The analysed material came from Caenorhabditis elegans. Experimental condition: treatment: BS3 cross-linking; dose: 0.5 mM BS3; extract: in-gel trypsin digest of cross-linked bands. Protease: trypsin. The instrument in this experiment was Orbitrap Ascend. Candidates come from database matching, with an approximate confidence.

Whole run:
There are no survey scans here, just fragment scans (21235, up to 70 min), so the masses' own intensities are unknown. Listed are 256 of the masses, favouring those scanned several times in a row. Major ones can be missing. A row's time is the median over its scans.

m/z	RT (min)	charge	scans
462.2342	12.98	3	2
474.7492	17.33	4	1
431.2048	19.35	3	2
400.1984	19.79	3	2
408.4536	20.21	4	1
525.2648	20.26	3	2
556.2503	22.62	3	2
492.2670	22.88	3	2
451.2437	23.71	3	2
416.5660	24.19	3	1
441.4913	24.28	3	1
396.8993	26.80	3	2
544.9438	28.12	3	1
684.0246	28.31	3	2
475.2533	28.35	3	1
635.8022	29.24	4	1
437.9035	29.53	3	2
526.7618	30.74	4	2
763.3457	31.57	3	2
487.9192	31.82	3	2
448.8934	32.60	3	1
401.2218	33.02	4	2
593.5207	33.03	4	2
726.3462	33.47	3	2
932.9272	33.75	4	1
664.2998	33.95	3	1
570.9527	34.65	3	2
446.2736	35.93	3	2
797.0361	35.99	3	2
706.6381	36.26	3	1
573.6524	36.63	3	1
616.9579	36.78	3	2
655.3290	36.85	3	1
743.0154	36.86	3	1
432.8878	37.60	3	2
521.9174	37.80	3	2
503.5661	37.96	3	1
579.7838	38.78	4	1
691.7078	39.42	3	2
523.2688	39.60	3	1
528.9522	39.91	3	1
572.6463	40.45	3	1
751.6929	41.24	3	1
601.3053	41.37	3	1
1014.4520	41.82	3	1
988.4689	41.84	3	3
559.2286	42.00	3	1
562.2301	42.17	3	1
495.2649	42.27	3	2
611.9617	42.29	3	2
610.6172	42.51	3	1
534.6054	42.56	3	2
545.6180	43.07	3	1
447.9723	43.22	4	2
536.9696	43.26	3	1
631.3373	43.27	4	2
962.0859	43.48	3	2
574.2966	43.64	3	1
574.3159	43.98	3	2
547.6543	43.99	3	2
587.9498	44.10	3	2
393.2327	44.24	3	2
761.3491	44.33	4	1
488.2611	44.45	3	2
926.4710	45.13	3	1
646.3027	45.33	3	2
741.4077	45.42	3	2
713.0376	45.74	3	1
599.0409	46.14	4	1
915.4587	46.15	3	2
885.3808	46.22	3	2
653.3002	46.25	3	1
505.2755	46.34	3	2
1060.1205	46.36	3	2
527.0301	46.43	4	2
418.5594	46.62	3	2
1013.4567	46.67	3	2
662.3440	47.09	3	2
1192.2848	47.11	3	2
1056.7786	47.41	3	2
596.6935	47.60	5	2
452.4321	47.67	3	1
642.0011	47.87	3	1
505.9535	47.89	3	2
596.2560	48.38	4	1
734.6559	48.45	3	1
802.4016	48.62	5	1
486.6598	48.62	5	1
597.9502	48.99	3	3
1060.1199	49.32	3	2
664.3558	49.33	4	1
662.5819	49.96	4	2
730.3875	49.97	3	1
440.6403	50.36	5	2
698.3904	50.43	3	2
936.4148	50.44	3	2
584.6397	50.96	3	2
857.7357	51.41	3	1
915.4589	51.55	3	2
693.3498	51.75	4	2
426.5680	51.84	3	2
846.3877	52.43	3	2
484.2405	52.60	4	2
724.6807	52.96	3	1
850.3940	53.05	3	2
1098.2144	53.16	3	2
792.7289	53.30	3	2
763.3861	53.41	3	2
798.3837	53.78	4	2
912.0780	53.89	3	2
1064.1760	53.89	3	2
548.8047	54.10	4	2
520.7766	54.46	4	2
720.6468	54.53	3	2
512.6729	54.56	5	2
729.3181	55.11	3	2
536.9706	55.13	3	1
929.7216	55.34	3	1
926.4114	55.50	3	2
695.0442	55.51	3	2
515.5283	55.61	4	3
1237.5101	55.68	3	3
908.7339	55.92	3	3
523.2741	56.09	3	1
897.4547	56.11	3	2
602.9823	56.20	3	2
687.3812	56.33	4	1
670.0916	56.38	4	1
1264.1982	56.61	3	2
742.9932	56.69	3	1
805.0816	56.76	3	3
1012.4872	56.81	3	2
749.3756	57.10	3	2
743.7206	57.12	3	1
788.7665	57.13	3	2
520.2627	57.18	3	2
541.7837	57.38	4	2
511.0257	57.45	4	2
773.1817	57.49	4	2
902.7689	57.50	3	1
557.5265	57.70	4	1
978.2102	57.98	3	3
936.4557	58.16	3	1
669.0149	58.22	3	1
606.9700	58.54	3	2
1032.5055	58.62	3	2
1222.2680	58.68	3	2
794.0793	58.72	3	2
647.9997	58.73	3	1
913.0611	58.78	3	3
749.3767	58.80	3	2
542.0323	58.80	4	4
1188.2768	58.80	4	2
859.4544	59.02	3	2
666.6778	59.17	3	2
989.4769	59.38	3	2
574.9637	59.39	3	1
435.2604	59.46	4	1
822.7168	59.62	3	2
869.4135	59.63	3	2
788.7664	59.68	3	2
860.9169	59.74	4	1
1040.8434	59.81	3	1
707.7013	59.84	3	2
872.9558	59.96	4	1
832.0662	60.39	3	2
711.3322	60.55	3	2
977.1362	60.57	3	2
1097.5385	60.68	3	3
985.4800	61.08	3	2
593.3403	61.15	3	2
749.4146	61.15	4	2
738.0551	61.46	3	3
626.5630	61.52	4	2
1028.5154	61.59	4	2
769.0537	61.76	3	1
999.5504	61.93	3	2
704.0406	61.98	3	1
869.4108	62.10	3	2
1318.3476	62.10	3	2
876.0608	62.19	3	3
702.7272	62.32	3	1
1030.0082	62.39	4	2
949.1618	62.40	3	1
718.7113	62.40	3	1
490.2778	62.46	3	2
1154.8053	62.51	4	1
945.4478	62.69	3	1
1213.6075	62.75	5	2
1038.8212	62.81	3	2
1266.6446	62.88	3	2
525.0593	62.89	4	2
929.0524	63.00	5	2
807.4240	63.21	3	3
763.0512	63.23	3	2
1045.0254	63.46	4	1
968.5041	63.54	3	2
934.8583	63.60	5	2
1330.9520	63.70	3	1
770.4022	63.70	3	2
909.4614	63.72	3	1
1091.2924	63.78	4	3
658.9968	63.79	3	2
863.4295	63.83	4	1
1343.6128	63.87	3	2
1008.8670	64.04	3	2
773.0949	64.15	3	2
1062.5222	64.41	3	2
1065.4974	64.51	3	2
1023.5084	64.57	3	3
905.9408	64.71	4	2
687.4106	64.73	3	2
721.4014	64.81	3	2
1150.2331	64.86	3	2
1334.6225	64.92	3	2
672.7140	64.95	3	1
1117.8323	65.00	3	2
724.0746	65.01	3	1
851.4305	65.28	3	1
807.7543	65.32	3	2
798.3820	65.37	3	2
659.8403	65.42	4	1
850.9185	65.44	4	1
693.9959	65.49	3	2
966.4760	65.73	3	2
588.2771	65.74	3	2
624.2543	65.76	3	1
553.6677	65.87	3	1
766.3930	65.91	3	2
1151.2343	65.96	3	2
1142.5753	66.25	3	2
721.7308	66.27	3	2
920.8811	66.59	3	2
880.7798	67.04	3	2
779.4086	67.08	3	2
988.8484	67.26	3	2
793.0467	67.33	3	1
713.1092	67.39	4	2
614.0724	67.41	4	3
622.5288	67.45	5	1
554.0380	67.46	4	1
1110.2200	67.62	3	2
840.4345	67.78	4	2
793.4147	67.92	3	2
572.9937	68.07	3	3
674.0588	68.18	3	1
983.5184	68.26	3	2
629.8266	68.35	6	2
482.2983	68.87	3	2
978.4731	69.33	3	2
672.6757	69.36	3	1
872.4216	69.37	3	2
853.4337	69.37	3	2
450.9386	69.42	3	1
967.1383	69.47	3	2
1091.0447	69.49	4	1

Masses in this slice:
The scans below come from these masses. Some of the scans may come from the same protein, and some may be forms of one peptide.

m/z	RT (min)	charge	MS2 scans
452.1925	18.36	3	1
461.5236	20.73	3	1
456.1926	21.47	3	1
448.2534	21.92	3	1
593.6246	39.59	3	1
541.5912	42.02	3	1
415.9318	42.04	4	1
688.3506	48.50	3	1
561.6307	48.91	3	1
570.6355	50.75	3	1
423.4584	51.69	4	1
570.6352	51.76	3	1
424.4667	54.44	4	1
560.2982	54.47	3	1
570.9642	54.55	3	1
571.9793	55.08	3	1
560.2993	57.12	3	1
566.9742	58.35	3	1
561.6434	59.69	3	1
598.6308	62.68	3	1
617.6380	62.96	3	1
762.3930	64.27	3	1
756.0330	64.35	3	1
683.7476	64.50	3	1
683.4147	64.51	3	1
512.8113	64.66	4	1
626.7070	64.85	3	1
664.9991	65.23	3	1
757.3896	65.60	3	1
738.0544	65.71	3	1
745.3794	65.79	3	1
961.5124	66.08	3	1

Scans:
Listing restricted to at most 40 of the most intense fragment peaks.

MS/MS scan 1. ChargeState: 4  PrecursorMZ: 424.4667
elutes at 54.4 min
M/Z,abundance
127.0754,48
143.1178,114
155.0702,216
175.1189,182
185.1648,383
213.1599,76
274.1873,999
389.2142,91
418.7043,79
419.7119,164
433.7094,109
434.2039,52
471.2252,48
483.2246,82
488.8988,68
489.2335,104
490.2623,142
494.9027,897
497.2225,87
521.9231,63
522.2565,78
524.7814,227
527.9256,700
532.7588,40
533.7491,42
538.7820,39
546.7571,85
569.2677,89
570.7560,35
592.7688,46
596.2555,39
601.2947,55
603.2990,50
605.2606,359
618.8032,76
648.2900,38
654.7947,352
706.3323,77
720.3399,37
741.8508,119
Proposed peptides:
1. LVAVQSMVPLETDVR + a calcium ion in place of two protons (+37.947 Da) (site open) | 0.90
Protein: Condensin complex subunit capg-1 (capg-1, G5EFJ4)
Annotated peaks: 175.1189 y1; 274.1873 y2; 389.2142 y3; 490.2623 y4; 592.7688 y10++; 706.3323 y12++; 741.8508 y13++; 213.1599 b2; 648.2900 y11-NH3++; 185.1648 a2

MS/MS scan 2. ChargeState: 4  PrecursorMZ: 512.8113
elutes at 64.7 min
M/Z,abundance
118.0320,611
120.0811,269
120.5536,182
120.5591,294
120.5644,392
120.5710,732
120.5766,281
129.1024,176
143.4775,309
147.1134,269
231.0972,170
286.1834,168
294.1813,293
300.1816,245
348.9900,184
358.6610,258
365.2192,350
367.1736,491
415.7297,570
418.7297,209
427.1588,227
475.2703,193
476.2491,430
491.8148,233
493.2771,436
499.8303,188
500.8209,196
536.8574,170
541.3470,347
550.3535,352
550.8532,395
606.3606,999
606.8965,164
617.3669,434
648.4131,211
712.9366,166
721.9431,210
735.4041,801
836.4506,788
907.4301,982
Proposed peptides:
1. ARVFKLIAVTITEIQAFK | 0.99
Protein: Condensin complex subunit capg-1 (capg-1, G5EFJ4)
Annotated peaks: 147.1134 y1; 294.1813 y2; 365.2192 y3; 493.2771 y4; 606.3606 y5; 735.4041 y6; 836.4506 y7; 418.7297 y7++; 475.2703 y8++; 499.8303 b9++; 550.3535 b10++; 606.8965 b11++; 721.9431 b13++; 129.1024 y1-H2O; 476.2491 y4-NH3; 541.3470 b10-H2O++; 648.4131 b12-H2O++; 712.9366 b13-H2O++; 231.0972 internal TE; 120.0811 Imm-F; 550.8532 b10++ isotope

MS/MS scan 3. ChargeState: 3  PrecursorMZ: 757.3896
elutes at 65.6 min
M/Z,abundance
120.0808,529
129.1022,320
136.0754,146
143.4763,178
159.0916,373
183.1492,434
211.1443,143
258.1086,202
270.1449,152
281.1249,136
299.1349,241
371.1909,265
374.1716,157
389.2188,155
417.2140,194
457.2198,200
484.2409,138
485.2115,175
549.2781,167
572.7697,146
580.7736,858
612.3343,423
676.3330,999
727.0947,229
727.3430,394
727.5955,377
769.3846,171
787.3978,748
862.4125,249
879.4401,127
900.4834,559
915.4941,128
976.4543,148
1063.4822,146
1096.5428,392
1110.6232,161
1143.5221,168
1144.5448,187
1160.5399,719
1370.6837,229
Proposed peptides:
1. (+42.01)-GLGFLQEIPIPSNWPVDAM(+15.99)K | 0.35
Protein: Condensin complex subunit capg-1 (capg-1, G5EFJ4), if the peptide is right
Annotated peaks: 676.3330 y6; 862.4125 y7; 976.4543 y8; 1063.4822 y9; 1160.5399 y10; 580.7736 y10++; 1370.6837 y12; 270.1449 b3; 417.2140 b4; 787.3978 b7; 900.4834 b8; 1110.6232 b10; 129.1022 y1-H2O; 612.3343 y6-CH4SO; 1096.5428 y10-CH4SO; 1143.5221 y10-NH3; 769.3846 b7-H2O; 389.2188 a4; 183.1492 internal IP-CO; 211.1443 internal IP; 258.1086 internal QE; 281.1249 internal PSN-H2O; 299.1349 internal PSN; 371.1909 internal LQE; 485.2115 internal PSNW; 120.0808 Imm-F; 159.0916 Imm-W

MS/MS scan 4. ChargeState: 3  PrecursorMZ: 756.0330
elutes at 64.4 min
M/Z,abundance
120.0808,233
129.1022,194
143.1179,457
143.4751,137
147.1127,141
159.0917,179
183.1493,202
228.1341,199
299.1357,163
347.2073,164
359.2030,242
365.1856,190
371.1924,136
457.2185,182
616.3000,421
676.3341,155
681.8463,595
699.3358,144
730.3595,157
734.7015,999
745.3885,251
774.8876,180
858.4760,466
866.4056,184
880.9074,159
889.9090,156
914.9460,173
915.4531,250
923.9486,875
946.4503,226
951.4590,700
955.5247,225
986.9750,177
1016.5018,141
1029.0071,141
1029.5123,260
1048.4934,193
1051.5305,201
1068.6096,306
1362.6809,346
Proposed peptides: no peptide assigned

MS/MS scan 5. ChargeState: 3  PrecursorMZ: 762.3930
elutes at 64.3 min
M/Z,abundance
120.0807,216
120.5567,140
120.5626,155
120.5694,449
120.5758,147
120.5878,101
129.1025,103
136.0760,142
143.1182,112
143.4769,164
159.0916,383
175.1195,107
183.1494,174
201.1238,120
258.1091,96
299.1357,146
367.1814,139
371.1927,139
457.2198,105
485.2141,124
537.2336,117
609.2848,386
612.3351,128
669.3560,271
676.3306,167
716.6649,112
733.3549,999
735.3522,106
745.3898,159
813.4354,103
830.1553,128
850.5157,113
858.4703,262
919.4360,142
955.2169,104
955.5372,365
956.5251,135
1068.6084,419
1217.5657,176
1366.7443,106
Proposed peptides: no confident match

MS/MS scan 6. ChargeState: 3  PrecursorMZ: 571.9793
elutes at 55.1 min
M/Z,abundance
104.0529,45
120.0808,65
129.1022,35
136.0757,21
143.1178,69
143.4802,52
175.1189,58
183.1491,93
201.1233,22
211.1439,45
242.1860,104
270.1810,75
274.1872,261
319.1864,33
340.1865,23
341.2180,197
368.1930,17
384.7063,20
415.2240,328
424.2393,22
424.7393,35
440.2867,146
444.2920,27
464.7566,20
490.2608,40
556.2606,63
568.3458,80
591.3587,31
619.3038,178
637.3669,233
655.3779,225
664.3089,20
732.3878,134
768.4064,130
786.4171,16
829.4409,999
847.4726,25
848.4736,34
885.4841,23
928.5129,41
Relative to scan 1, the neutral mass is about 19.08 Da heavier. Recurring here: scan 1's y1, y2 and y4.
Proposed peptides:
1. (+57.02)-LVAVQSMVPLETDVR | 0.75
Protein: Condensin complex subunit capg-1 (capg-1, G5EFJ4), if the peptide is right
Annotated peaks: 175.1189 y1; 274.1872 y2; 490.2608 y4; 619.3038 y5; 732.3878 y6; 829.4409 y7; 415.2240 y7++; 928.5129 y8; 464.7566 y8++; 270.1810 b2; 341.2180 b3; 440.2867 b4; 568.3458 b5; 655.3779 b6; 786.4171 b7; 885.4841 b8; 637.3669 b6-H2O; 768.4064 b7-H2O; 143.1178 a1; 242.1860 a2; 183.1491 internal PL-CO; 211.1439 internal PL; 340.1865 internal PLE; 556.2606 internal PLETD; 104.0529 Imm-M

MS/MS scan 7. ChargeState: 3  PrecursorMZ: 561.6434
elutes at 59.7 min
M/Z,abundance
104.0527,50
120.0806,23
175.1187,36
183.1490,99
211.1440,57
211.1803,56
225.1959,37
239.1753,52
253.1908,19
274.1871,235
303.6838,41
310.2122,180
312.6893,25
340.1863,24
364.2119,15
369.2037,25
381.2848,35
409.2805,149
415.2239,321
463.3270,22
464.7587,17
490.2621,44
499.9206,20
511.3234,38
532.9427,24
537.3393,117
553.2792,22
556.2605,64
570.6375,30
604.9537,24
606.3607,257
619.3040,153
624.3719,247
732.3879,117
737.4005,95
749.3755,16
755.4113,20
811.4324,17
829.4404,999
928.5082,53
Against scan 1, the neutral mass is about 11.93 Da lighter. The peaks in common include scan 1's y1, y2 and y4.
Proposed peptides:
1. (+26.02)-LVAVQSMVPLETDVR | 0.90
Protein: Condensin complex subunit capg-1 (capg-1, G5EFJ4)
Annotated peaks: 175.1187 y1; 274.1871 y2; 490.2621 y4; 619.3040 y5; 732.3879 y6; 829.4404 y7; 415.2239 y7++; 928.5082 y8; 464.7587 y8++; 239.1753 b2; 310.2122 b3; 409.2805 b4; 537.3393 b5; 624.3719 b6; 755.4113 b7; 811.4324 y7-H2O; 606.3607 b6-H2O; 737.4005 b7-H2O; 211.1803 a2; 381.2848 a4; 183.1490 internal PL-CO; 211.1440 internal PL; 340.1863 internal PLE; 556.2605 internal PLETD; 104.0527 Imm-M

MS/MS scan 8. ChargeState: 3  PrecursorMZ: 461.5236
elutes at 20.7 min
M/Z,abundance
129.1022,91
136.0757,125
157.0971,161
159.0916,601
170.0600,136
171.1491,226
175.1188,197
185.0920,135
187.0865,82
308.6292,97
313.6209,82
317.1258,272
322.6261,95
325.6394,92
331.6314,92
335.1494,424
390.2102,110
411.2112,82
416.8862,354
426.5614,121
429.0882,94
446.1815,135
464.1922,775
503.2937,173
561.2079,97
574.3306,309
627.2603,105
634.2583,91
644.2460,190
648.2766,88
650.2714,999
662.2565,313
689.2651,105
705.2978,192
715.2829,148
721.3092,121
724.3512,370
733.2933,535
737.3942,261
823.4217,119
Proposed peptides:
1. (+42.01)-SC(+57.02)RDTAWEC(+57.02)R | 0.85
Protein: Condensin complex subunit capg-1 (capg-1, G5EFJ4)
Annotated peaks: 175.1188 y1; 335.1494 y2; 464.1922 y3; 650.2714 y4; 325.6394 y4++; 721.3092 y5; 627.2603 y9++; 446.1815 b3; 561.2079 b4; 662.2565 b5; 331.6314 b5++; 733.2933 b6; 317.1258 y4-NH3++; 644.2460 b5-H2O; 322.6261 b5-H2O++; 715.2829 b6-H2O; 634.2583 a5; 705.2978 a6; 159.0916 Imm-W

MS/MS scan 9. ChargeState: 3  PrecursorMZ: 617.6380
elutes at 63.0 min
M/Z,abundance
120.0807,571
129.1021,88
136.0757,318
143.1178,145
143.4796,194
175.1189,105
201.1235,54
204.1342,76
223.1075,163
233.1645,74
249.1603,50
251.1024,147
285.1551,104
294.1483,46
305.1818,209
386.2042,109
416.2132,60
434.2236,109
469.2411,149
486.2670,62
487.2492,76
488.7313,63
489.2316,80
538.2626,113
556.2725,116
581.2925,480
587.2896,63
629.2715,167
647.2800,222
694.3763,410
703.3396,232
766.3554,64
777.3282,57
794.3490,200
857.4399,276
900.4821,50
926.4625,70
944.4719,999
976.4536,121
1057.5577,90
Proposed peptides:
1. (+57.02)-INTTC(+57.02)FISYIFETGK | 0.75
Protein: Condensin complex subunit capg-1 (capg-1, G5EFJ4), if the peptide is right
Annotated peaks: 204.1342 y2; 305.1818 y3; 434.2236 y4; 581.2925 y5; 694.3763 y6; 857.4399 y7; 944.4719 y8; 1057.5577 y9; 285.1551 b2; 386.2042 b3; 487.2492 b4; 647.2800 b5; 794.3490 b6; 129.1021 y1-H2O; 416.2132 y4-H2O; 926.4625 y8-H2O; 469.2411 b4-H2O; 629.2715 b5-H2O; 777.3282 b6-NH3; 976.4536 b8-H2O; 143.1178 a1; 766.3554 a6; 201.1235 internal IS; 223.1075 internal SY-CO; 251.1024 internal SY; 120.0807 Imm-F; 136.0757 Imm-Y

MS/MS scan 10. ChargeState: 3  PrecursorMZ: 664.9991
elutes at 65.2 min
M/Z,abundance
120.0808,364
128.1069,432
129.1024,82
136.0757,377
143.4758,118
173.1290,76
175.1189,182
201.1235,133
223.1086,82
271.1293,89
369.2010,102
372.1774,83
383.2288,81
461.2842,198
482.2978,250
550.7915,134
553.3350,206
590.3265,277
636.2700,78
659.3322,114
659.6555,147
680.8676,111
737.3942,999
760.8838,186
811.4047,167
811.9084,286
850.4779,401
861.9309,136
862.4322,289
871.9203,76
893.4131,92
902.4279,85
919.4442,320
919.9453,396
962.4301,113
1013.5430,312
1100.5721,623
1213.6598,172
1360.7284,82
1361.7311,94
Proposed peptides:
1. (+43.01)-INTTC(+57.02)FISYIFETGKR | 0.85
Protein: Condensin complex subunit capg-1 (capg-1, G5EFJ4)
Annotated peaks: 175.1189 y1; 461.2842 y4; 590.3265 y5; 737.3942 y6; 369.2010 y6++; 850.4779 y7; 1013.5430 y8; 1100.5721 y9; 550.7915 y9++; 1213.6598 y10; 1360.7284 y11; 680.8676 y11++; 760.8838 y12++; 811.4047 y13++; 861.9309 y14++; 893.4131 b7; 129.1024 a1; 173.1290 internal IS-CO; 201.1235 internal IS; 120.0808 Imm-F; 136.0757 Imm-Y; 811.9084 y13++ isotope; 1361.7311 y11 isotope

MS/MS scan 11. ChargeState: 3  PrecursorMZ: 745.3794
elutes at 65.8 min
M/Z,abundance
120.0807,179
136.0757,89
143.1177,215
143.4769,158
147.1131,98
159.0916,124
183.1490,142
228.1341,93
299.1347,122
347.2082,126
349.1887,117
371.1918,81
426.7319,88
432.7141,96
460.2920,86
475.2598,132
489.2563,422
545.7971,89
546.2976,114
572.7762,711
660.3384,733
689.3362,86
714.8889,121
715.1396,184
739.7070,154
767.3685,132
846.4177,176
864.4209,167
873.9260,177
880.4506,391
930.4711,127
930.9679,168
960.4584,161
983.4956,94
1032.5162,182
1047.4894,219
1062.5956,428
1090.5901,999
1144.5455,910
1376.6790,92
Proposed peptides:
1. GLGFLQEIPIPSNWPVDAMK with a sodium ion in place of a proton (+21.982 Da) (unlocalised) | 0.90
Protein: Condensin complex subunit capg-1 (capg-1, G5EFJ4)
Annotated peaks: 147.1131 y1; 349.1887 y3; 660.3384 y6; 846.4177 y7; 960.4584 y8; 1047.4894 y9; 1144.5455 y10; 572.7762 y10++; 873.9260 y15++; 930.4711 y16++; 1032.5162 y18++; 228.1341 b3; 767.3685 b7; 880.4506 b8; 1090.5901 b10; 143.1177 a2; 1062.5956 a10; 739.7070 precursor-NH3+++; 299.1347 internal PSN; 120.0807 Imm-F; 159.0916 Imm-W; 930.9679 y16++ isotope

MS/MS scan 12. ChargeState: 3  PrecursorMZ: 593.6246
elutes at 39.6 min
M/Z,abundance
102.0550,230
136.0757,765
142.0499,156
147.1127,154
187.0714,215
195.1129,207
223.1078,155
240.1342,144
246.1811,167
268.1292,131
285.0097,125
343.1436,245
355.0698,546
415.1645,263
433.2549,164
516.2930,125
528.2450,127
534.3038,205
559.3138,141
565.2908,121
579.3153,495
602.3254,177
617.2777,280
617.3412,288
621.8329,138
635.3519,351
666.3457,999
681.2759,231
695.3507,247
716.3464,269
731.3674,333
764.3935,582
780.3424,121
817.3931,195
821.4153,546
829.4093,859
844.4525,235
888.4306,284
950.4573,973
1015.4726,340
Proposed peptides:
1. RYLTTEGEYSGFEVK | 0.99
Protein: Condensin complex subunit capg-1 (capg-1, G5EFJ4)
Annotated peaks: 147.1127 y1; 246.1811 y2; 579.3153 y5; 666.3457 y6; 829.4093 y7; 1015.4726 y9; 433.2549 b3; 534.3038 b4; 635.3519 b5; 764.3935 b6; 821.4153 b7; 950.4573 b8; 516.2930 b4-H2O; 617.3412 b5-H2O; 187.0714 internal EG; 102.0550 Imm-E; 136.0757 Imm-Y

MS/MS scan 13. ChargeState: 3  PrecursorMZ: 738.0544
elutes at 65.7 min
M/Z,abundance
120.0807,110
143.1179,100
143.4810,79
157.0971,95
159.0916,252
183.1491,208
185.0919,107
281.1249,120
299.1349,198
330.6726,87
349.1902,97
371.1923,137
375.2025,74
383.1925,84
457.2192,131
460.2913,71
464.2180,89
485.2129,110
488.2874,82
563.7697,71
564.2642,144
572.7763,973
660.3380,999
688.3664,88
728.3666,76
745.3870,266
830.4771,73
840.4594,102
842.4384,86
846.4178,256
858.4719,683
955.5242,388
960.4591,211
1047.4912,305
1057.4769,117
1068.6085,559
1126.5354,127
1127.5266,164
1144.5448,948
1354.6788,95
Against scan 11, this peptide measures about 21.98 Da lighter. The peaks in common include scan 11's y3, y6, y7, y8, y9, y10 and y10++. Moved by the same mass: that scan's b7 to 745.3870, b8 to 858.4719, b10 to 1068.6085.
Proposed peptides:
1. GLGFLQEIPIPSNWPVDAMK | 0.99
Protein: Condensin complex subunit capg-1 (capg-1, G5EFJ4)
Annotated peaks: 349.1902 y3; 464.2180 y4; 660.3380 y6; 330.6726 y6++; 846.4178 y7; 960.4591 y8; 1047.4912 y9; 1144.5448 y10; 572.7763 y10++; 1354.6788 y12; 375.2025 b4; 488.2874 b5; 745.3870 b7; 858.4719 b8; 955.5242 b9; 1068.6085 b10; 1126.5354 y10-H2O; 1127.5266 y10-NH3; 563.7697 y10-H2O++; 564.2642 y10-NH3++; 728.3666 b7-NH3; 840.4594 b8-H2O; 143.1179 a2; 460.2913 a5; 830.4771 a8; 157.0971 internal PS-CO; 185.0919 internal PS; 281.1249 internal PSN-H2O; 299.1349 internal PSN; 371.1923 internal LQE; 383.1925 internal PVDA; 485.2129 internal PSNW; 120.0807 Imm-F; 159.0916 Imm-W

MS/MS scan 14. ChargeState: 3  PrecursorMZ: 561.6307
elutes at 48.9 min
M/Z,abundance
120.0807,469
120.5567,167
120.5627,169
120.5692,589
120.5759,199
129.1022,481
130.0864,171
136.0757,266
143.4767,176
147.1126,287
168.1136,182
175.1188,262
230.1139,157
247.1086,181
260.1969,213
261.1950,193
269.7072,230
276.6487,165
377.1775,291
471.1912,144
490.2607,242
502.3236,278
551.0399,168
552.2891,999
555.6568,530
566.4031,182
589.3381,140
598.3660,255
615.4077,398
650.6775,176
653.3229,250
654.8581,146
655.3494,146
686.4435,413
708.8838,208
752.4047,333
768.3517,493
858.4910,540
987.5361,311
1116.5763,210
Proposed peptides: unidentified

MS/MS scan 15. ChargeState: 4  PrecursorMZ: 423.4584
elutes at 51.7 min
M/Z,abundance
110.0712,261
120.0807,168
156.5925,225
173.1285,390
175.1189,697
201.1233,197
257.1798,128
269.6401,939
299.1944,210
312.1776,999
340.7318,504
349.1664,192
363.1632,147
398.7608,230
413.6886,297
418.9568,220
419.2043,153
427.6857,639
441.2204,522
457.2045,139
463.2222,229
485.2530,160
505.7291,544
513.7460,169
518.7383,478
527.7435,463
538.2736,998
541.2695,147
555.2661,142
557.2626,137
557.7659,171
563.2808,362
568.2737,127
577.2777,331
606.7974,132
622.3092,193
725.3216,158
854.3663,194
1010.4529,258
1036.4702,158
Proposed peptides:
1. LSMIIEEVTVPEHR, carrying a calcium ion in place of two protons (+37.947 Da) at an undetermined site | 0.90
Protein: Condensin complex subunit capg-1 (capg-1, G5EFJ4)
Annotated peaks: 175.1189 y1; 312.1776 y2; 156.5925 y2++; 441.2204 y3; 538.2736 y4; 269.6401 y4++; 201.1233 b2; 725.3216 b6; 854.3663 b7; 1036.4702 b9-H2O; 173.1285 a2; 418.9568 precursor-H2O++++; 419.2043 precursor-NH3++++; 110.0712 Imm-H

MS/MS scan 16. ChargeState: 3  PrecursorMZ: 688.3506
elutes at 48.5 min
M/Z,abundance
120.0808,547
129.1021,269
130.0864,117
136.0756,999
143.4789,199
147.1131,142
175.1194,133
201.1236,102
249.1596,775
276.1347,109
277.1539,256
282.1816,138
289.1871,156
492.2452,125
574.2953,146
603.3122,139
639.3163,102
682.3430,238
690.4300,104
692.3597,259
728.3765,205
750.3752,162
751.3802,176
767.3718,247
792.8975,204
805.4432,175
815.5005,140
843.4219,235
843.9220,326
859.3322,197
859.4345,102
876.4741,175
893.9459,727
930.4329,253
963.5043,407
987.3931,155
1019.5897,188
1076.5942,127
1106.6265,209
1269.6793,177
Proposed peptides:
1. YLTTEGEYSGFEVK(+57.02)IAAK | 0.50
2. YLTTEGEYSGFE(+57.02)VKIAAK | 0.20
These differ only in where the modification sits.
Protein: Condensin complex subunit capg-1 (capg-1, G5EFJ4), if the peptide is right
Annotated peaks for the leading candidate: 147.1131 y1; 289.1871 y3; 815.5005 y7; 1019.5897 y9; 1106.6265 y10; 1269.6793 y11; 728.3765 y13++; 792.8975 y14++; 843.4219 y15++; 893.9459 y16++; 277.1539 b2; 129.1021 y1-H2O; 130.0864 y1-NH3; 201.1236 y2-NH3; 249.1596 a2; 682.3430 precursor-H2O+++; 120.0808 Imm-F; 136.0756 Imm-Y; 843.9220 y15++ isotope

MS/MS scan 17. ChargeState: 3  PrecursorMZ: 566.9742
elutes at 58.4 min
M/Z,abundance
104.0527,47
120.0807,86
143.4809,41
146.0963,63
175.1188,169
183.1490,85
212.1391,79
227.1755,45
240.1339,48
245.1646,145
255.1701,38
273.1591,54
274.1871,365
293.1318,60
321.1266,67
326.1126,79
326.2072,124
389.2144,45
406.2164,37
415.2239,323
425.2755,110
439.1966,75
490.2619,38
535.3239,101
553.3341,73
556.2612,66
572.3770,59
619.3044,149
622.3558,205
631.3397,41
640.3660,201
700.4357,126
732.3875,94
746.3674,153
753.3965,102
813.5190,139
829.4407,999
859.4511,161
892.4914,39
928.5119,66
Against scan 1, this peptide measures about 4.06 Da heavier. The peaks in common include scan 1's y1, y2, y3 and y4.
Proposed peptides:
1. (+42.01)-LVAVQSMVPLETDVR | 0.85
Protein: Condensin complex subunit capg-1 (capg-1, G5EFJ4)
Annotated peaks: 175.1188 y1; 274.1871 y2; 389.2144 y3; 490.2619 y4; 619.3044 y5; 732.3875 y6; 829.4407 y7; 415.2239 y7++; 928.5119 y8; 255.1701 b2; 326.2072 b3; 425.2755 b4; 553.3341 b5; 640.3660 b6; 406.2164 y7-H2O++; 535.3239 b5-H2O; 622.3558 b6-H2O; 753.3965 b7-H2O; 227.1755 a2; 556.2612 internal PLETD; 104.0527 Imm-M

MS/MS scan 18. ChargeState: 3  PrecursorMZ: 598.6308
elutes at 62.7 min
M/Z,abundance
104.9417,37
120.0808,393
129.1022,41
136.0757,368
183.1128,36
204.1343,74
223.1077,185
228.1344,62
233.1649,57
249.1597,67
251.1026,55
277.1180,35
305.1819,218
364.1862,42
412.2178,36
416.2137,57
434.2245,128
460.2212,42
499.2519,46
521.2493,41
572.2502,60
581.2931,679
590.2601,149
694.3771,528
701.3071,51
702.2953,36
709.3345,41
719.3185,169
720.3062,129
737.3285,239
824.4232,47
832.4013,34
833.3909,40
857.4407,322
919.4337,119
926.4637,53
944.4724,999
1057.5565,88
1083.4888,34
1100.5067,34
Proposed peptides:
1. INTTC(+57.02)FISYIFETGK | 0.99
Protein: Condensin complex subunit capg-1 (capg-1, G5EFJ4)
Annotated peaks: 204.1343 y2; 305.1819 y3; 434.2245 y4; 581.2931 y5; 694.3771 y6; 857.4407 y7; 944.4724 y8; 1057.5565 y9; 228.1344 b2; 590.2601 b5; 737.3285 b6; 1100.5067 b9; 129.1022 y1-H2O; 416.2137 y4-H2O; 926.4637 y8-H2O; 412.2178 b4-H2O; 572.2502 b5-H2O; 719.3185 b6-H2O; 720.3062 b6-NH3; 832.4013 b7-H2O; 833.3909 b7-NH3; 919.4337 b8-H2O; 1083.4888 b9-NH3; 709.3345 a6; 223.1077 internal SY-CO; 251.1026 internal SY; 277.1180 internal FE; 364.1862 internal ISY; 120.0808 Imm-F; 136.0757 Imm-Y

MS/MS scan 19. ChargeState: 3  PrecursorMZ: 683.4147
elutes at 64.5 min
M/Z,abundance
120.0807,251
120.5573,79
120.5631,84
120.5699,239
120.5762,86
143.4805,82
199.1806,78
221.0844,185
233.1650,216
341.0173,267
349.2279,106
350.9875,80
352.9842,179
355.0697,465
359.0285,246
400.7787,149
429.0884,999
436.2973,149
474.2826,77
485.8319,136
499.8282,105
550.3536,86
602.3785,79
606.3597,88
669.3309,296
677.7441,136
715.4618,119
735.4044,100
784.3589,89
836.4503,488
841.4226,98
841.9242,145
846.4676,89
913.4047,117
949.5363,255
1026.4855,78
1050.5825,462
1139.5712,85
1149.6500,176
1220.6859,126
Same neutral mass as scan 2, at another charge and at about the same time. Shared peaks include scan 2's b9++, b10++, y5, y6 and y7.
Proposed peptides:
1. ARVFKLIAVTITEIQAFK | 0.99
Protein: Condensin complex subunit capg-1 (capg-1, G5EFJ4)
Annotated peaks: 606.3597 y5; 735.4044 y6; 836.4503 y7; 949.5363 y8; 1050.5825 y9; 1149.6500 y10; 1220.6859 y11; 474.2826 b4; 602.3785 b5; 715.4618 b6; 499.8282 b9++; 550.3536 b10++; 349.2279 b6-H2O++; 677.7441 precursor-NH3+++; 120.0807 Imm-F

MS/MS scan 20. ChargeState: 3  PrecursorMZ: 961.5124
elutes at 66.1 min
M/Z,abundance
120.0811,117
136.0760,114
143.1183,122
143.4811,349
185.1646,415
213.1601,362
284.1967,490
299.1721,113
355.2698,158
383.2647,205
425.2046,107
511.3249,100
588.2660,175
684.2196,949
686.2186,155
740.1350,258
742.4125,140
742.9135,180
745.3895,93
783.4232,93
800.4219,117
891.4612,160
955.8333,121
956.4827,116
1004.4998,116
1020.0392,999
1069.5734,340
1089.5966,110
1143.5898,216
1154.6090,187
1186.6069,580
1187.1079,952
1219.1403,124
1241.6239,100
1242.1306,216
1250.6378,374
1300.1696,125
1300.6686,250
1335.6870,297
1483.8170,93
Compared with scan 1, the neutral mass is about 1187.68 Da heavier. Recurring here: that scan's b2. Shifted by that mass, divided by the ion's charge: scan 1's y10++ to 1186.6069 (y20++ here), y12++ to 1300.1696 (y22++ here), y13++ to 1335.6870 (y23++ here).
Proposed peptides:
1. LVAVQSM(+15.99)VPLETDVRLLSDIVYYDK | 0.90
Protein: Condensin complex subunit capg-1 (capg-1, G5EFJ4)
Annotated peaks: 425.2046 y3; 588.2660 y4; 800.4219 y6; 1483.8170 y12; 742.4125 y12++; 1020.0392 y17++; 1069.5734 y18++; 1186.6069 y20++; 1250.6378 y21++; 1300.1696 y22++; 1335.6870 y23++; 213.1601 b2; 284.1967 b3; 383.2647 b4; 511.3249 b5; 745.3895 b7; 1154.6090 y20-CH4SO++; 1241.6239 y21-H2O++; 1242.1306 y21-NH3++; 1089.5966 b20-H2O++; 185.1646 a2; 355.2698 a4; 955.8333 precursor-NH3+++; 299.1721 internal AVQ; 136.0760 Imm-Y; 742.9135 y12++ isotope; 1187.1079 y20++ isotope; 1300.6686 y22++ isotope

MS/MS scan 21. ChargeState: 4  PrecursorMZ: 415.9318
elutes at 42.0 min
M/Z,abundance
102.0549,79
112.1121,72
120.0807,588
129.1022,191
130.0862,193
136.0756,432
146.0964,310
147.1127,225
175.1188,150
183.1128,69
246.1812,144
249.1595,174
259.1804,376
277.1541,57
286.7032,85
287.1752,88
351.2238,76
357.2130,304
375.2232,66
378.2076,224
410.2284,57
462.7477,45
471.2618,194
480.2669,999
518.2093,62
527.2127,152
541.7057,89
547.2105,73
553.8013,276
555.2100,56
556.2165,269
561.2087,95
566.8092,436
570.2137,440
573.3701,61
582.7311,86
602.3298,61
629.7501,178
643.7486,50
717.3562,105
Proposed peptides:
1. YLTTEGEYSGFEVK, carrying a calcium ion in place of two protons (+37.947 Da) at an undetermined site | 0.40
Protein: Condensin complex subunit capg-1 (capg-1, G5EFJ4), if the peptide is right
Annotated peaks: 147.1127 y1; 246.1812 y2; 375.2232 y3; 527.2127 y9++; 277.1541 b2; 129.1022 y1-H2O; 130.0862 y1-NH3; 357.2130 y3-H2O; 518.2093 y9-H2O++; 582.7311 y10-H2O++; 249.1595 a2; 102.0549 Imm-E; 120.0807 Imm-F; 136.0756 Imm-Y

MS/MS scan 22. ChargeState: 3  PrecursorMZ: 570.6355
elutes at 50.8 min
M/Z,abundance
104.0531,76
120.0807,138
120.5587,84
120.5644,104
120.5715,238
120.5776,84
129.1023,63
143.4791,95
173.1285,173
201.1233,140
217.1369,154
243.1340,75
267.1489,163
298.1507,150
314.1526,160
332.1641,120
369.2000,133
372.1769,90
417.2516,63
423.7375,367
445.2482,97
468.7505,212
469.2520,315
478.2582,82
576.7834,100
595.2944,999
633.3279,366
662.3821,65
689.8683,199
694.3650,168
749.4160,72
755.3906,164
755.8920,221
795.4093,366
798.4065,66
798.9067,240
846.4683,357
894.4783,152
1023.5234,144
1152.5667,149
Proposed peptides:
1. LSMIIEEVTVPEH(+57.02)R | 0.70
Protein: Condensin complex subunit capg-1 (capg-1, G5EFJ4), if the peptide is right
Annotated peaks: 369.2000 y2; 595.2944 y4; 298.1507 y4++; 694.3650 y5; 795.4093 y6; 894.4783 y7; 1023.5234 y8; 1152.5667 y9; 576.7834 y9++; 633.3279 y10++; 689.8683 y11++; 755.3906 y12++; 798.9067 y13++; 201.1233 b2; 332.1641 b3; 445.2482 b4; 314.1526 b3-H2O; 798.4065 b7-H2O; 173.1285 a2; 417.2516 a4; 243.1340 internal IE; 372.1769 internal IEE; 104.0531 Imm-M; 755.8920 y12++ isotope

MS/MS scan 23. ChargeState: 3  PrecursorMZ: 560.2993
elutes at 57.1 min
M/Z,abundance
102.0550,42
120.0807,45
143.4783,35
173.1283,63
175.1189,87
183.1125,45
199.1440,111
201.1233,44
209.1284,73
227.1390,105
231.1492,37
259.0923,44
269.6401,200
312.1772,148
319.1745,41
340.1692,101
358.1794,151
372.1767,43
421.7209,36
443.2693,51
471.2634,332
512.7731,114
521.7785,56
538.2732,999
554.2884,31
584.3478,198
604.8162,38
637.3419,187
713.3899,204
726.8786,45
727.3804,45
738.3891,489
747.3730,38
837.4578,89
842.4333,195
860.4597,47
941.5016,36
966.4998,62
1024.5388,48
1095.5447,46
Relative to scan 15, the neutral mass is about 11.93 Da lighter. Recurring here: scan 15's y1, y2, y4 and y4++. Moved by the same mass: scan 15's b6 to 713.3899, b7 to 842.4333.
Proposed peptides:
1. (+26.02)-LSMIIEEVTVPEHR | 0.90
Protein: Condensin complex subunit capg-1 (capg-1, G5EFJ4)
Annotated peaks: 175.1189 y1; 312.1772 y2; 538.2732 y4; 269.6401 y4++; 637.3419 y5; 319.1745 y5++; 738.3891 y6; 837.4578 y7; 966.4998 y8; 1095.5447 y9; 604.8162 y10++; 726.8786 y12++; 227.1390 b2; 358.1794 b3; 471.2634 b4; 584.3478 b5; 713.3899 b6; 842.4333 b7; 941.5016 b8; 209.1284 b2-H2O; 340.1692 b3-H2O; 1024.5388 b9-H2O; 199.1440 a2; 443.2693 a4; 173.1283 internal VT-CO; 183.1125 internal VT-H2O; 201.1233 internal VT; 259.0923 internal EE; 372.1767 internal IEE; 102.0550 Imm-E; 727.3804 y12++ isotope

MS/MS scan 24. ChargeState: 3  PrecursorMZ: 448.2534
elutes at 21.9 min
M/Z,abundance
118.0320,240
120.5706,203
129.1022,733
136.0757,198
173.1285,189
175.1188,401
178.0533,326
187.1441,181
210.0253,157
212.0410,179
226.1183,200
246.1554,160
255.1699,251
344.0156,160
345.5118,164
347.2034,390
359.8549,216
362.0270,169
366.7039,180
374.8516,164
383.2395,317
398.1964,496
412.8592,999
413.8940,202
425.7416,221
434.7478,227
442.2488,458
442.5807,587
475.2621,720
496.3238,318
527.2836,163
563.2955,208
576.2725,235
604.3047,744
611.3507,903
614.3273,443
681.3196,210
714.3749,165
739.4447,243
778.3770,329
Proposed peptides:
1. (+42.01)-RALLDKEQTAR | 0.70
Protein: Condensin complex subunit capg-1 (capg-1, G5EFJ4), if the peptide is right
Annotated peaks: 175.1188 y1; 246.1554 y2; 347.2034 y3; 475.2621 y4; 604.3047 y5; 366.7039 y6++; 383.2395 b3; 496.3238 b4; 611.3507 b5; 739.4447 b6; 434.7478 b7++; 425.7416 b7-H2O++; 442.2488 precursor-H2O+++; 442.5807 precursor-NH3+++

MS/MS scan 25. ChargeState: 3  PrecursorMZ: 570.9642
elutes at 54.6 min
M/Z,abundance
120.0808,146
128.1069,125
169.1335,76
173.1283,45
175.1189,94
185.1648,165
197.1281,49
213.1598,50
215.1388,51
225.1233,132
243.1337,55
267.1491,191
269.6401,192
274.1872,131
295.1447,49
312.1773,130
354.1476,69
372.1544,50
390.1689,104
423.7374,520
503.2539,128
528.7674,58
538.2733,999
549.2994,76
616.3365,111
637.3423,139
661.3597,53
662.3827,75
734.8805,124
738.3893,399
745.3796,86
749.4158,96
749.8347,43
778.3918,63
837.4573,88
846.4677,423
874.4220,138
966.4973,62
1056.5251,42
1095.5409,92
Relative to scan 15, the neutral mass is about 20.07 Da heavier. The peaks in common include that scan's y1, y2, y4 and y4++. Shifted by that mass: that scan's b6 to 745.3796, b7 to 874.4220.
Proposed peptides:
1. (+42.01)-LSM(+15.99)IIEEVTVPEHR | 0.90
Protein: Condensin complex subunit capg-1 (capg-1, G5EFJ4)
Annotated peaks: 175.1189 y1; 312.1773 y2; 538.2733 y4; 269.6401 y4++; 637.3423 y5; 738.3893 y6; 837.4573 y7; 966.4973 y8; 1095.5409 y9; 661.3597 y11++; 734.8805 y12++; 778.3918 y13++; 243.1337 b2; 390.1689 b3; 503.2539 b4; 616.3365 b5; 745.3796 b6; 874.4220 b7; 225.1233 b2-H2O; 372.1544 b3-H2O; 1056.5251 b9-H2O; 128.1069 a1; 215.1388 a2; 169.1335 internal VP-CO; 197.1281 internal VP

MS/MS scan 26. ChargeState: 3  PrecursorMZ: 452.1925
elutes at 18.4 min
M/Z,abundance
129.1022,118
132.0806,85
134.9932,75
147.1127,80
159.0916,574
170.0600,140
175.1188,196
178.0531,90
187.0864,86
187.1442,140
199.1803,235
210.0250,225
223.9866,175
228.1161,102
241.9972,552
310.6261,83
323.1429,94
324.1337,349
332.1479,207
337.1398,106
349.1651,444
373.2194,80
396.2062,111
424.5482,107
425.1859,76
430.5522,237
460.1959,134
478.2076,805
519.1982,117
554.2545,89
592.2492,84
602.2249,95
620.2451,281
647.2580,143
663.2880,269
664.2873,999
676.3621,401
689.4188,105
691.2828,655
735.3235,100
Proposed peptides:
1. SC(+57.02)RDTAWEC(+71.04)R | 0.90
Protein: Condensin complex subunit capg-1 (capg-1, G5EFJ4)
Annotated peaks: 175.1188 y1; 349.1651 y2; 478.2076 y3; 664.2873 y4; 735.3235 y5; 554.2545 y8++; 519.1982 b4; 620.2451 b5; 310.6261 b5++; 691.2828 b6; 460.1959 y3-H2O; 647.2580 y4-NH3; 324.1337 y4-NH3++; 337.1398 b6-H2O++; 592.2492 a5; 663.2880 a6; 159.0916 Imm-W

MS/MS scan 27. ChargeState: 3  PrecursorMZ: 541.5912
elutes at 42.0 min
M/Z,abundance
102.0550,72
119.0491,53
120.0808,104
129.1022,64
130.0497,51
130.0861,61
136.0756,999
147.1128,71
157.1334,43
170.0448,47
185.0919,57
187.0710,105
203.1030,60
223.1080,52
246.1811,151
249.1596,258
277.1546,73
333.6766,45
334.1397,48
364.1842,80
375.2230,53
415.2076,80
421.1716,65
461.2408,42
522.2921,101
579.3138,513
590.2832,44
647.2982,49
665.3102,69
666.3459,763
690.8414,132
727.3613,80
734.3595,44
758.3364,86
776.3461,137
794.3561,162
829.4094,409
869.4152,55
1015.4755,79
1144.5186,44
Compared with scan 12, the neutral mass is about 156.10 Da lighter. Recurring here: scan 12's y1, y2, y5, y6, y7 and y9. Shifted by that mass: scan 12's b3 to 277.1546 (b2 here), b7 to 665.3102 (b6 here), b8 to 794.3561 (b7 here).
Proposed peptides:
1. YLTTEGEYSGFEVK | 0.99
Protein: Condensin complex subunit capg-1 (capg-1, G5EFJ4)
Annotated peaks: 147.1128 y1; 246.1811 y2; 375.2230 y3; 522.2921 y4; 579.3138 y5; 666.3459 y6; 333.6766 y6++; 829.4094 y7; 415.2076 y7++; 1015.4755 y9; 1144.5186 y10; 277.1546 b2; 665.3102 b6; 794.3561 b7; 129.1022 y1-H2O; 130.0861 y1-NH3; 461.2408 b4-H2O; 590.2832 b5-H2O; 647.2982 b6-H2O; 776.3461 b7-H2O; 249.1596 a2; 185.0919 internal TT-H2O; 187.0710 internal EG; 203.1030 internal TT; 334.1397 internal GFE; 421.1716 internal SGFE; 102.0550 Imm-E; 120.0808 Imm-F; 136.0756 Imm-Y

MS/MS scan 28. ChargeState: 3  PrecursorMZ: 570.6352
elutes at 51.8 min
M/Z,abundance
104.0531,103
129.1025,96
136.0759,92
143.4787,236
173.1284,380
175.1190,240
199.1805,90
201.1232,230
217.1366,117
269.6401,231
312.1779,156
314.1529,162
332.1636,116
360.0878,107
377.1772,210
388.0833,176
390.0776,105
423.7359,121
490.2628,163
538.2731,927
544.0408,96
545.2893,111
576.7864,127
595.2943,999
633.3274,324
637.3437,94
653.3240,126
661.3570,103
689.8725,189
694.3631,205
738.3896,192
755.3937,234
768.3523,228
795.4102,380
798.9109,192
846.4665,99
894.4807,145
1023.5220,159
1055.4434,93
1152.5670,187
Proposed peptides:
1. LSMIIEEVTVPE(+57.02)HR | 0.45
2. LSMIIEE(+57.02)VTVPEHR | 0.05
These differ only in where the modification sits.
Protein: Condensin complex subunit capg-1 (capg-1, G5EFJ4), if the peptide is right
Annotated peaks for the leading candidate: 175.1190 y1; 312.1779 y2; 595.2943 y4; 694.3631 y5; 795.4102 y6; 894.4807 y7; 1023.5220 y8; 1152.5670 y9; 576.7864 y9++; 633.3274 y10++; 689.8725 y11++; 755.3937 y12++; 798.9109 y13++; 201.1232 b2; 332.1636 b3; 314.1529 b3-H2O; 173.1284 a2; 104.0531 Imm-M

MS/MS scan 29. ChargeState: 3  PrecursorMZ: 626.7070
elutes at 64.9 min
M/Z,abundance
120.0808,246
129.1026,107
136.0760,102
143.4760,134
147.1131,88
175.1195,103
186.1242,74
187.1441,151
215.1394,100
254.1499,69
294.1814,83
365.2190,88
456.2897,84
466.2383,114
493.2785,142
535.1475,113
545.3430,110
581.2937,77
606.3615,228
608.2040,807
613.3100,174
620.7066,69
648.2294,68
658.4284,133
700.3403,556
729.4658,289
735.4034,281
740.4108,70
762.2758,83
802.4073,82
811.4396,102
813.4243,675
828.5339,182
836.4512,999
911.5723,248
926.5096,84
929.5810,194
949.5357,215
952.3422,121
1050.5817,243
Proposed peptides:
1. VFK(+57.02)LIAVTITEIQAFK | 0.45
2. (+57.02)-VFKLIAVTITEIQAFK | 0.25
These differ only in where the modification sits.
Protein: Condensin complex subunit capg-1 (capg-1, G5EFJ4), if the peptide is right
Annotated peaks for the leading candidate: 147.1131 y1; 294.1814 y2; 365.2190 y3; 493.2785 y4; 606.3615 y5; 735.4034 y6; 836.4512 y7; 949.5357 y8; 1050.5817 y9; 545.3430 b4; 658.4284 b5; 729.4658 b6; 828.5339 b7; 929.5810 b8; 129.1026 y1-H2O; 911.5723 b8-H2O; 456.2897 b8-H2O++; 620.7066 precursor-H2O+++; 187.1441 internal TI-CO; 215.1394 internal TI; 120.0808 Imm-F

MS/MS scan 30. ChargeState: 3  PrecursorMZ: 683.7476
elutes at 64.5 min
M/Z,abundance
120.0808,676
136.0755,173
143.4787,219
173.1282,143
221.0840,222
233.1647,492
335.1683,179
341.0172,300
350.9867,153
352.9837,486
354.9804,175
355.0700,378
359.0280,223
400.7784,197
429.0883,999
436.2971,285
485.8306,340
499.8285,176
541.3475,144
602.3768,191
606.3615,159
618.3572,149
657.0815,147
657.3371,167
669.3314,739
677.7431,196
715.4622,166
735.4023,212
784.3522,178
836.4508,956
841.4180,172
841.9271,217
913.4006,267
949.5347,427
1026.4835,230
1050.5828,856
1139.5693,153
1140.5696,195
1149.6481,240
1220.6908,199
Proposed peptides:
1. ARVFKLIAVTITEIQAFK with an M+1 precursor | 0.99
Protein: Condensin complex subunit capg-1 (capg-1, G5EFJ4)
Annotated peaks: 606.3615 y5; 735.4023 y6; 836.4508 y7; 949.5347 y8; 1050.5828 y9; 1149.6481 y10; 1220.6908 y11; 602.3768 b5; 715.4622 b6; 499.8285 b9++; 541.3475 b10-H2O++; 677.7431 precursor-NH3+++; 120.0808 Imm-F

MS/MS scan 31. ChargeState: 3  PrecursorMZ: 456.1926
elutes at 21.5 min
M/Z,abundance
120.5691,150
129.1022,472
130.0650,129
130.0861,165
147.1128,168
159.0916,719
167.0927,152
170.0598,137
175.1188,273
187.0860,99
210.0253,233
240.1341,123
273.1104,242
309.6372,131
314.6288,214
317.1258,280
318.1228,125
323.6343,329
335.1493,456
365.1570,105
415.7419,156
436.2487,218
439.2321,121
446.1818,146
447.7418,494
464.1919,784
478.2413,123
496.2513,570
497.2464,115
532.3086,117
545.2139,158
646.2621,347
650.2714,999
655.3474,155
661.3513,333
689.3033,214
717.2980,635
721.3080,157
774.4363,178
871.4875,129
Compared with scan 8, this peptide measures about 15.99 Da lighter. The peaks in common include that scan's y1, y2, y3, y4 and y5. Shifted by that mass, divided by the ion's charge: scan 8's b4 to 545.2139, b5 to 646.2621, b5++ to 323.6343, b6 to 717.2980.
Proposed peptides:
1. (+26.02)-SC(+57.02)RDTAWEC(+57.02)R | 0.85
Protein: Condensin complex subunit capg-1 (capg-1, G5EFJ4)
Annotated peaks: 175.1188 y1; 335.1493 y2; 464.1919 y3; 650.2714 y4; 721.3080 y5; 545.2139 b4; 273.1104 b4++; 646.2621 b5; 323.6343 b5++; 717.2980 b6; 318.1228 y2-NH3; 446.1818 y3-H2O; 317.1258 y4-NH3++; 314.6288 b5-H2O++; 689.3033 a6; 159.0916 Imm-W

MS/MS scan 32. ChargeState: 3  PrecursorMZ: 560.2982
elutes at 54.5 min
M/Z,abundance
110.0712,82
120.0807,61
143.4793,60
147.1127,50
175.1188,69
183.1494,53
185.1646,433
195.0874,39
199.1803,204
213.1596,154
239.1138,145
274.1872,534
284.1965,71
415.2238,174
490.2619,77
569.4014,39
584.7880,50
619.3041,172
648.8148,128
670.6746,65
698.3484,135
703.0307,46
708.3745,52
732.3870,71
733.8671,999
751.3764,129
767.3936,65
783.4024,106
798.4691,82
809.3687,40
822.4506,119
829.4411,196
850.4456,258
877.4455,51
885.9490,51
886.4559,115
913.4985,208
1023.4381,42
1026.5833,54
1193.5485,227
Proposed peptides: no reliable match

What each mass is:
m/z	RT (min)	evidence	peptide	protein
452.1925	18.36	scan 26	SC(+57.02)RDTAWEC(+71.04)R	capg-1
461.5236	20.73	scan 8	(+42.01)-SC(+57.02)RDTAWEC(+57.02)R	capg-1
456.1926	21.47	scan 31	(+26.02)-SC(+57.02)RDTAWEC(+57.02)R	capg-1
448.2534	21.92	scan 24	(+42.01)-RALLDKEQTAR (uncertain)	capg-1, if the peptide is right
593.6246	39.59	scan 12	RYLTTEGEYSGFEVK	capg-1
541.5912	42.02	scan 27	YLTTEGEYSGFEVK	capg-1
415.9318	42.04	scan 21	YLTTEGEYSGFEVK with a calcium ion in place of two protons (+37.947 Da); the site is not settled (only a guess)	capg-1, if the peptide is right
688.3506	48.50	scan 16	YLTTEGEYSGFEVK(+57.02)IAAK (uncertain)	capg-1, if the peptide is right
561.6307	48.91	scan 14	unknown	-
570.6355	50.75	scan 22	LSMIIEEVTVPEH(+57.02)R (uncertain)	capg-1, if the peptide is right
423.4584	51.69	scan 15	LSMIIEEVTVPEHR and a calcium ion in place of two protons (+37.947 Da), position not fixed by the fragments	capg-1
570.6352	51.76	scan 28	LSMIIEEVTVPE(+57.02)HR (only a guess)	capg-1, if the peptide is right
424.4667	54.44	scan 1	LVAVQSMVPLETDVR with a calcium ion in place of two protons (+37.947 Da) (unlocalised)	capg-1
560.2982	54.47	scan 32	unknown	-
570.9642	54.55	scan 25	(+42.01)-LSM(+15.99)IIEEVTVPEHR	capg-1
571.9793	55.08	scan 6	(+57.02)-LVAVQSMVPLETDVR (uncertain)	capg-1, if the peptide is right
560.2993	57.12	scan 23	(+26.02)-LSMIIEEVTVPEHR	capg-1
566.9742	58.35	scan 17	(+42.01)-LVAVQSMVPLETDVR	capg-1
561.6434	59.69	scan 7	(+26.02)-LVAVQSMVPLETDVR	capg-1
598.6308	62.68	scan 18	INTTC(+57.02)FISYIFETGK	capg-1
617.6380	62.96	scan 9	(+57.02)-INTTC(+57.02)FISYIFETGK (uncertain)	capg-1, if the peptide is right
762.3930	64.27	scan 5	unknown	-
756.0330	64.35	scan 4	unknown	-
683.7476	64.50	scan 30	ARVFKLIAVTITEIQAFK with an M+1 precursor	capg-1
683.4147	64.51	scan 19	ARVFKLIAVTITEIQAFK	capg-1
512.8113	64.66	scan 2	ARVFKLIAVTITEIQAFK	capg-1
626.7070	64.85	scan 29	VFK(+57.02)LIAVTITEIQAFK (only a guess)	capg-1, if the peptide is right
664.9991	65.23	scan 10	(+43.01)-INTTC(+57.02)FISYIFETGKR	capg-1
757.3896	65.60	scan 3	(+42.01)-GLGFLQEIPIPSNWPVDAM(+15.99)K (only a guess)	capg-1, if the peptide is right
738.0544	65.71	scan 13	GLGFLQEIPIPSNWPVDAMK	capg-1
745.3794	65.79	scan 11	GLGFLQEIPIPSNWPVDAMK, carrying a sodium ion in place of a proton (+21.982 Da) at an undetermined site	capg-1
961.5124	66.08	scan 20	LVAVQSM(+15.99)VPLETDVRLLSDIVYYDK	capg-1

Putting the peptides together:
- Scans 1, 2, 7, 8, 10, 11, 12, 13, 15, 17, 18, 19, 20, 23, 25, 26, 27, 30 and 31: 10 peptides of Condensin complex subunit capg-1 (capg-1, G5EFJ4). These scans cover residues 140-171, 197-226, 253-272 and 282-316 of its 1153 residues. Scans 3, 6, 9, 16, 21, 22, 24, 28 and 29 may belong here too.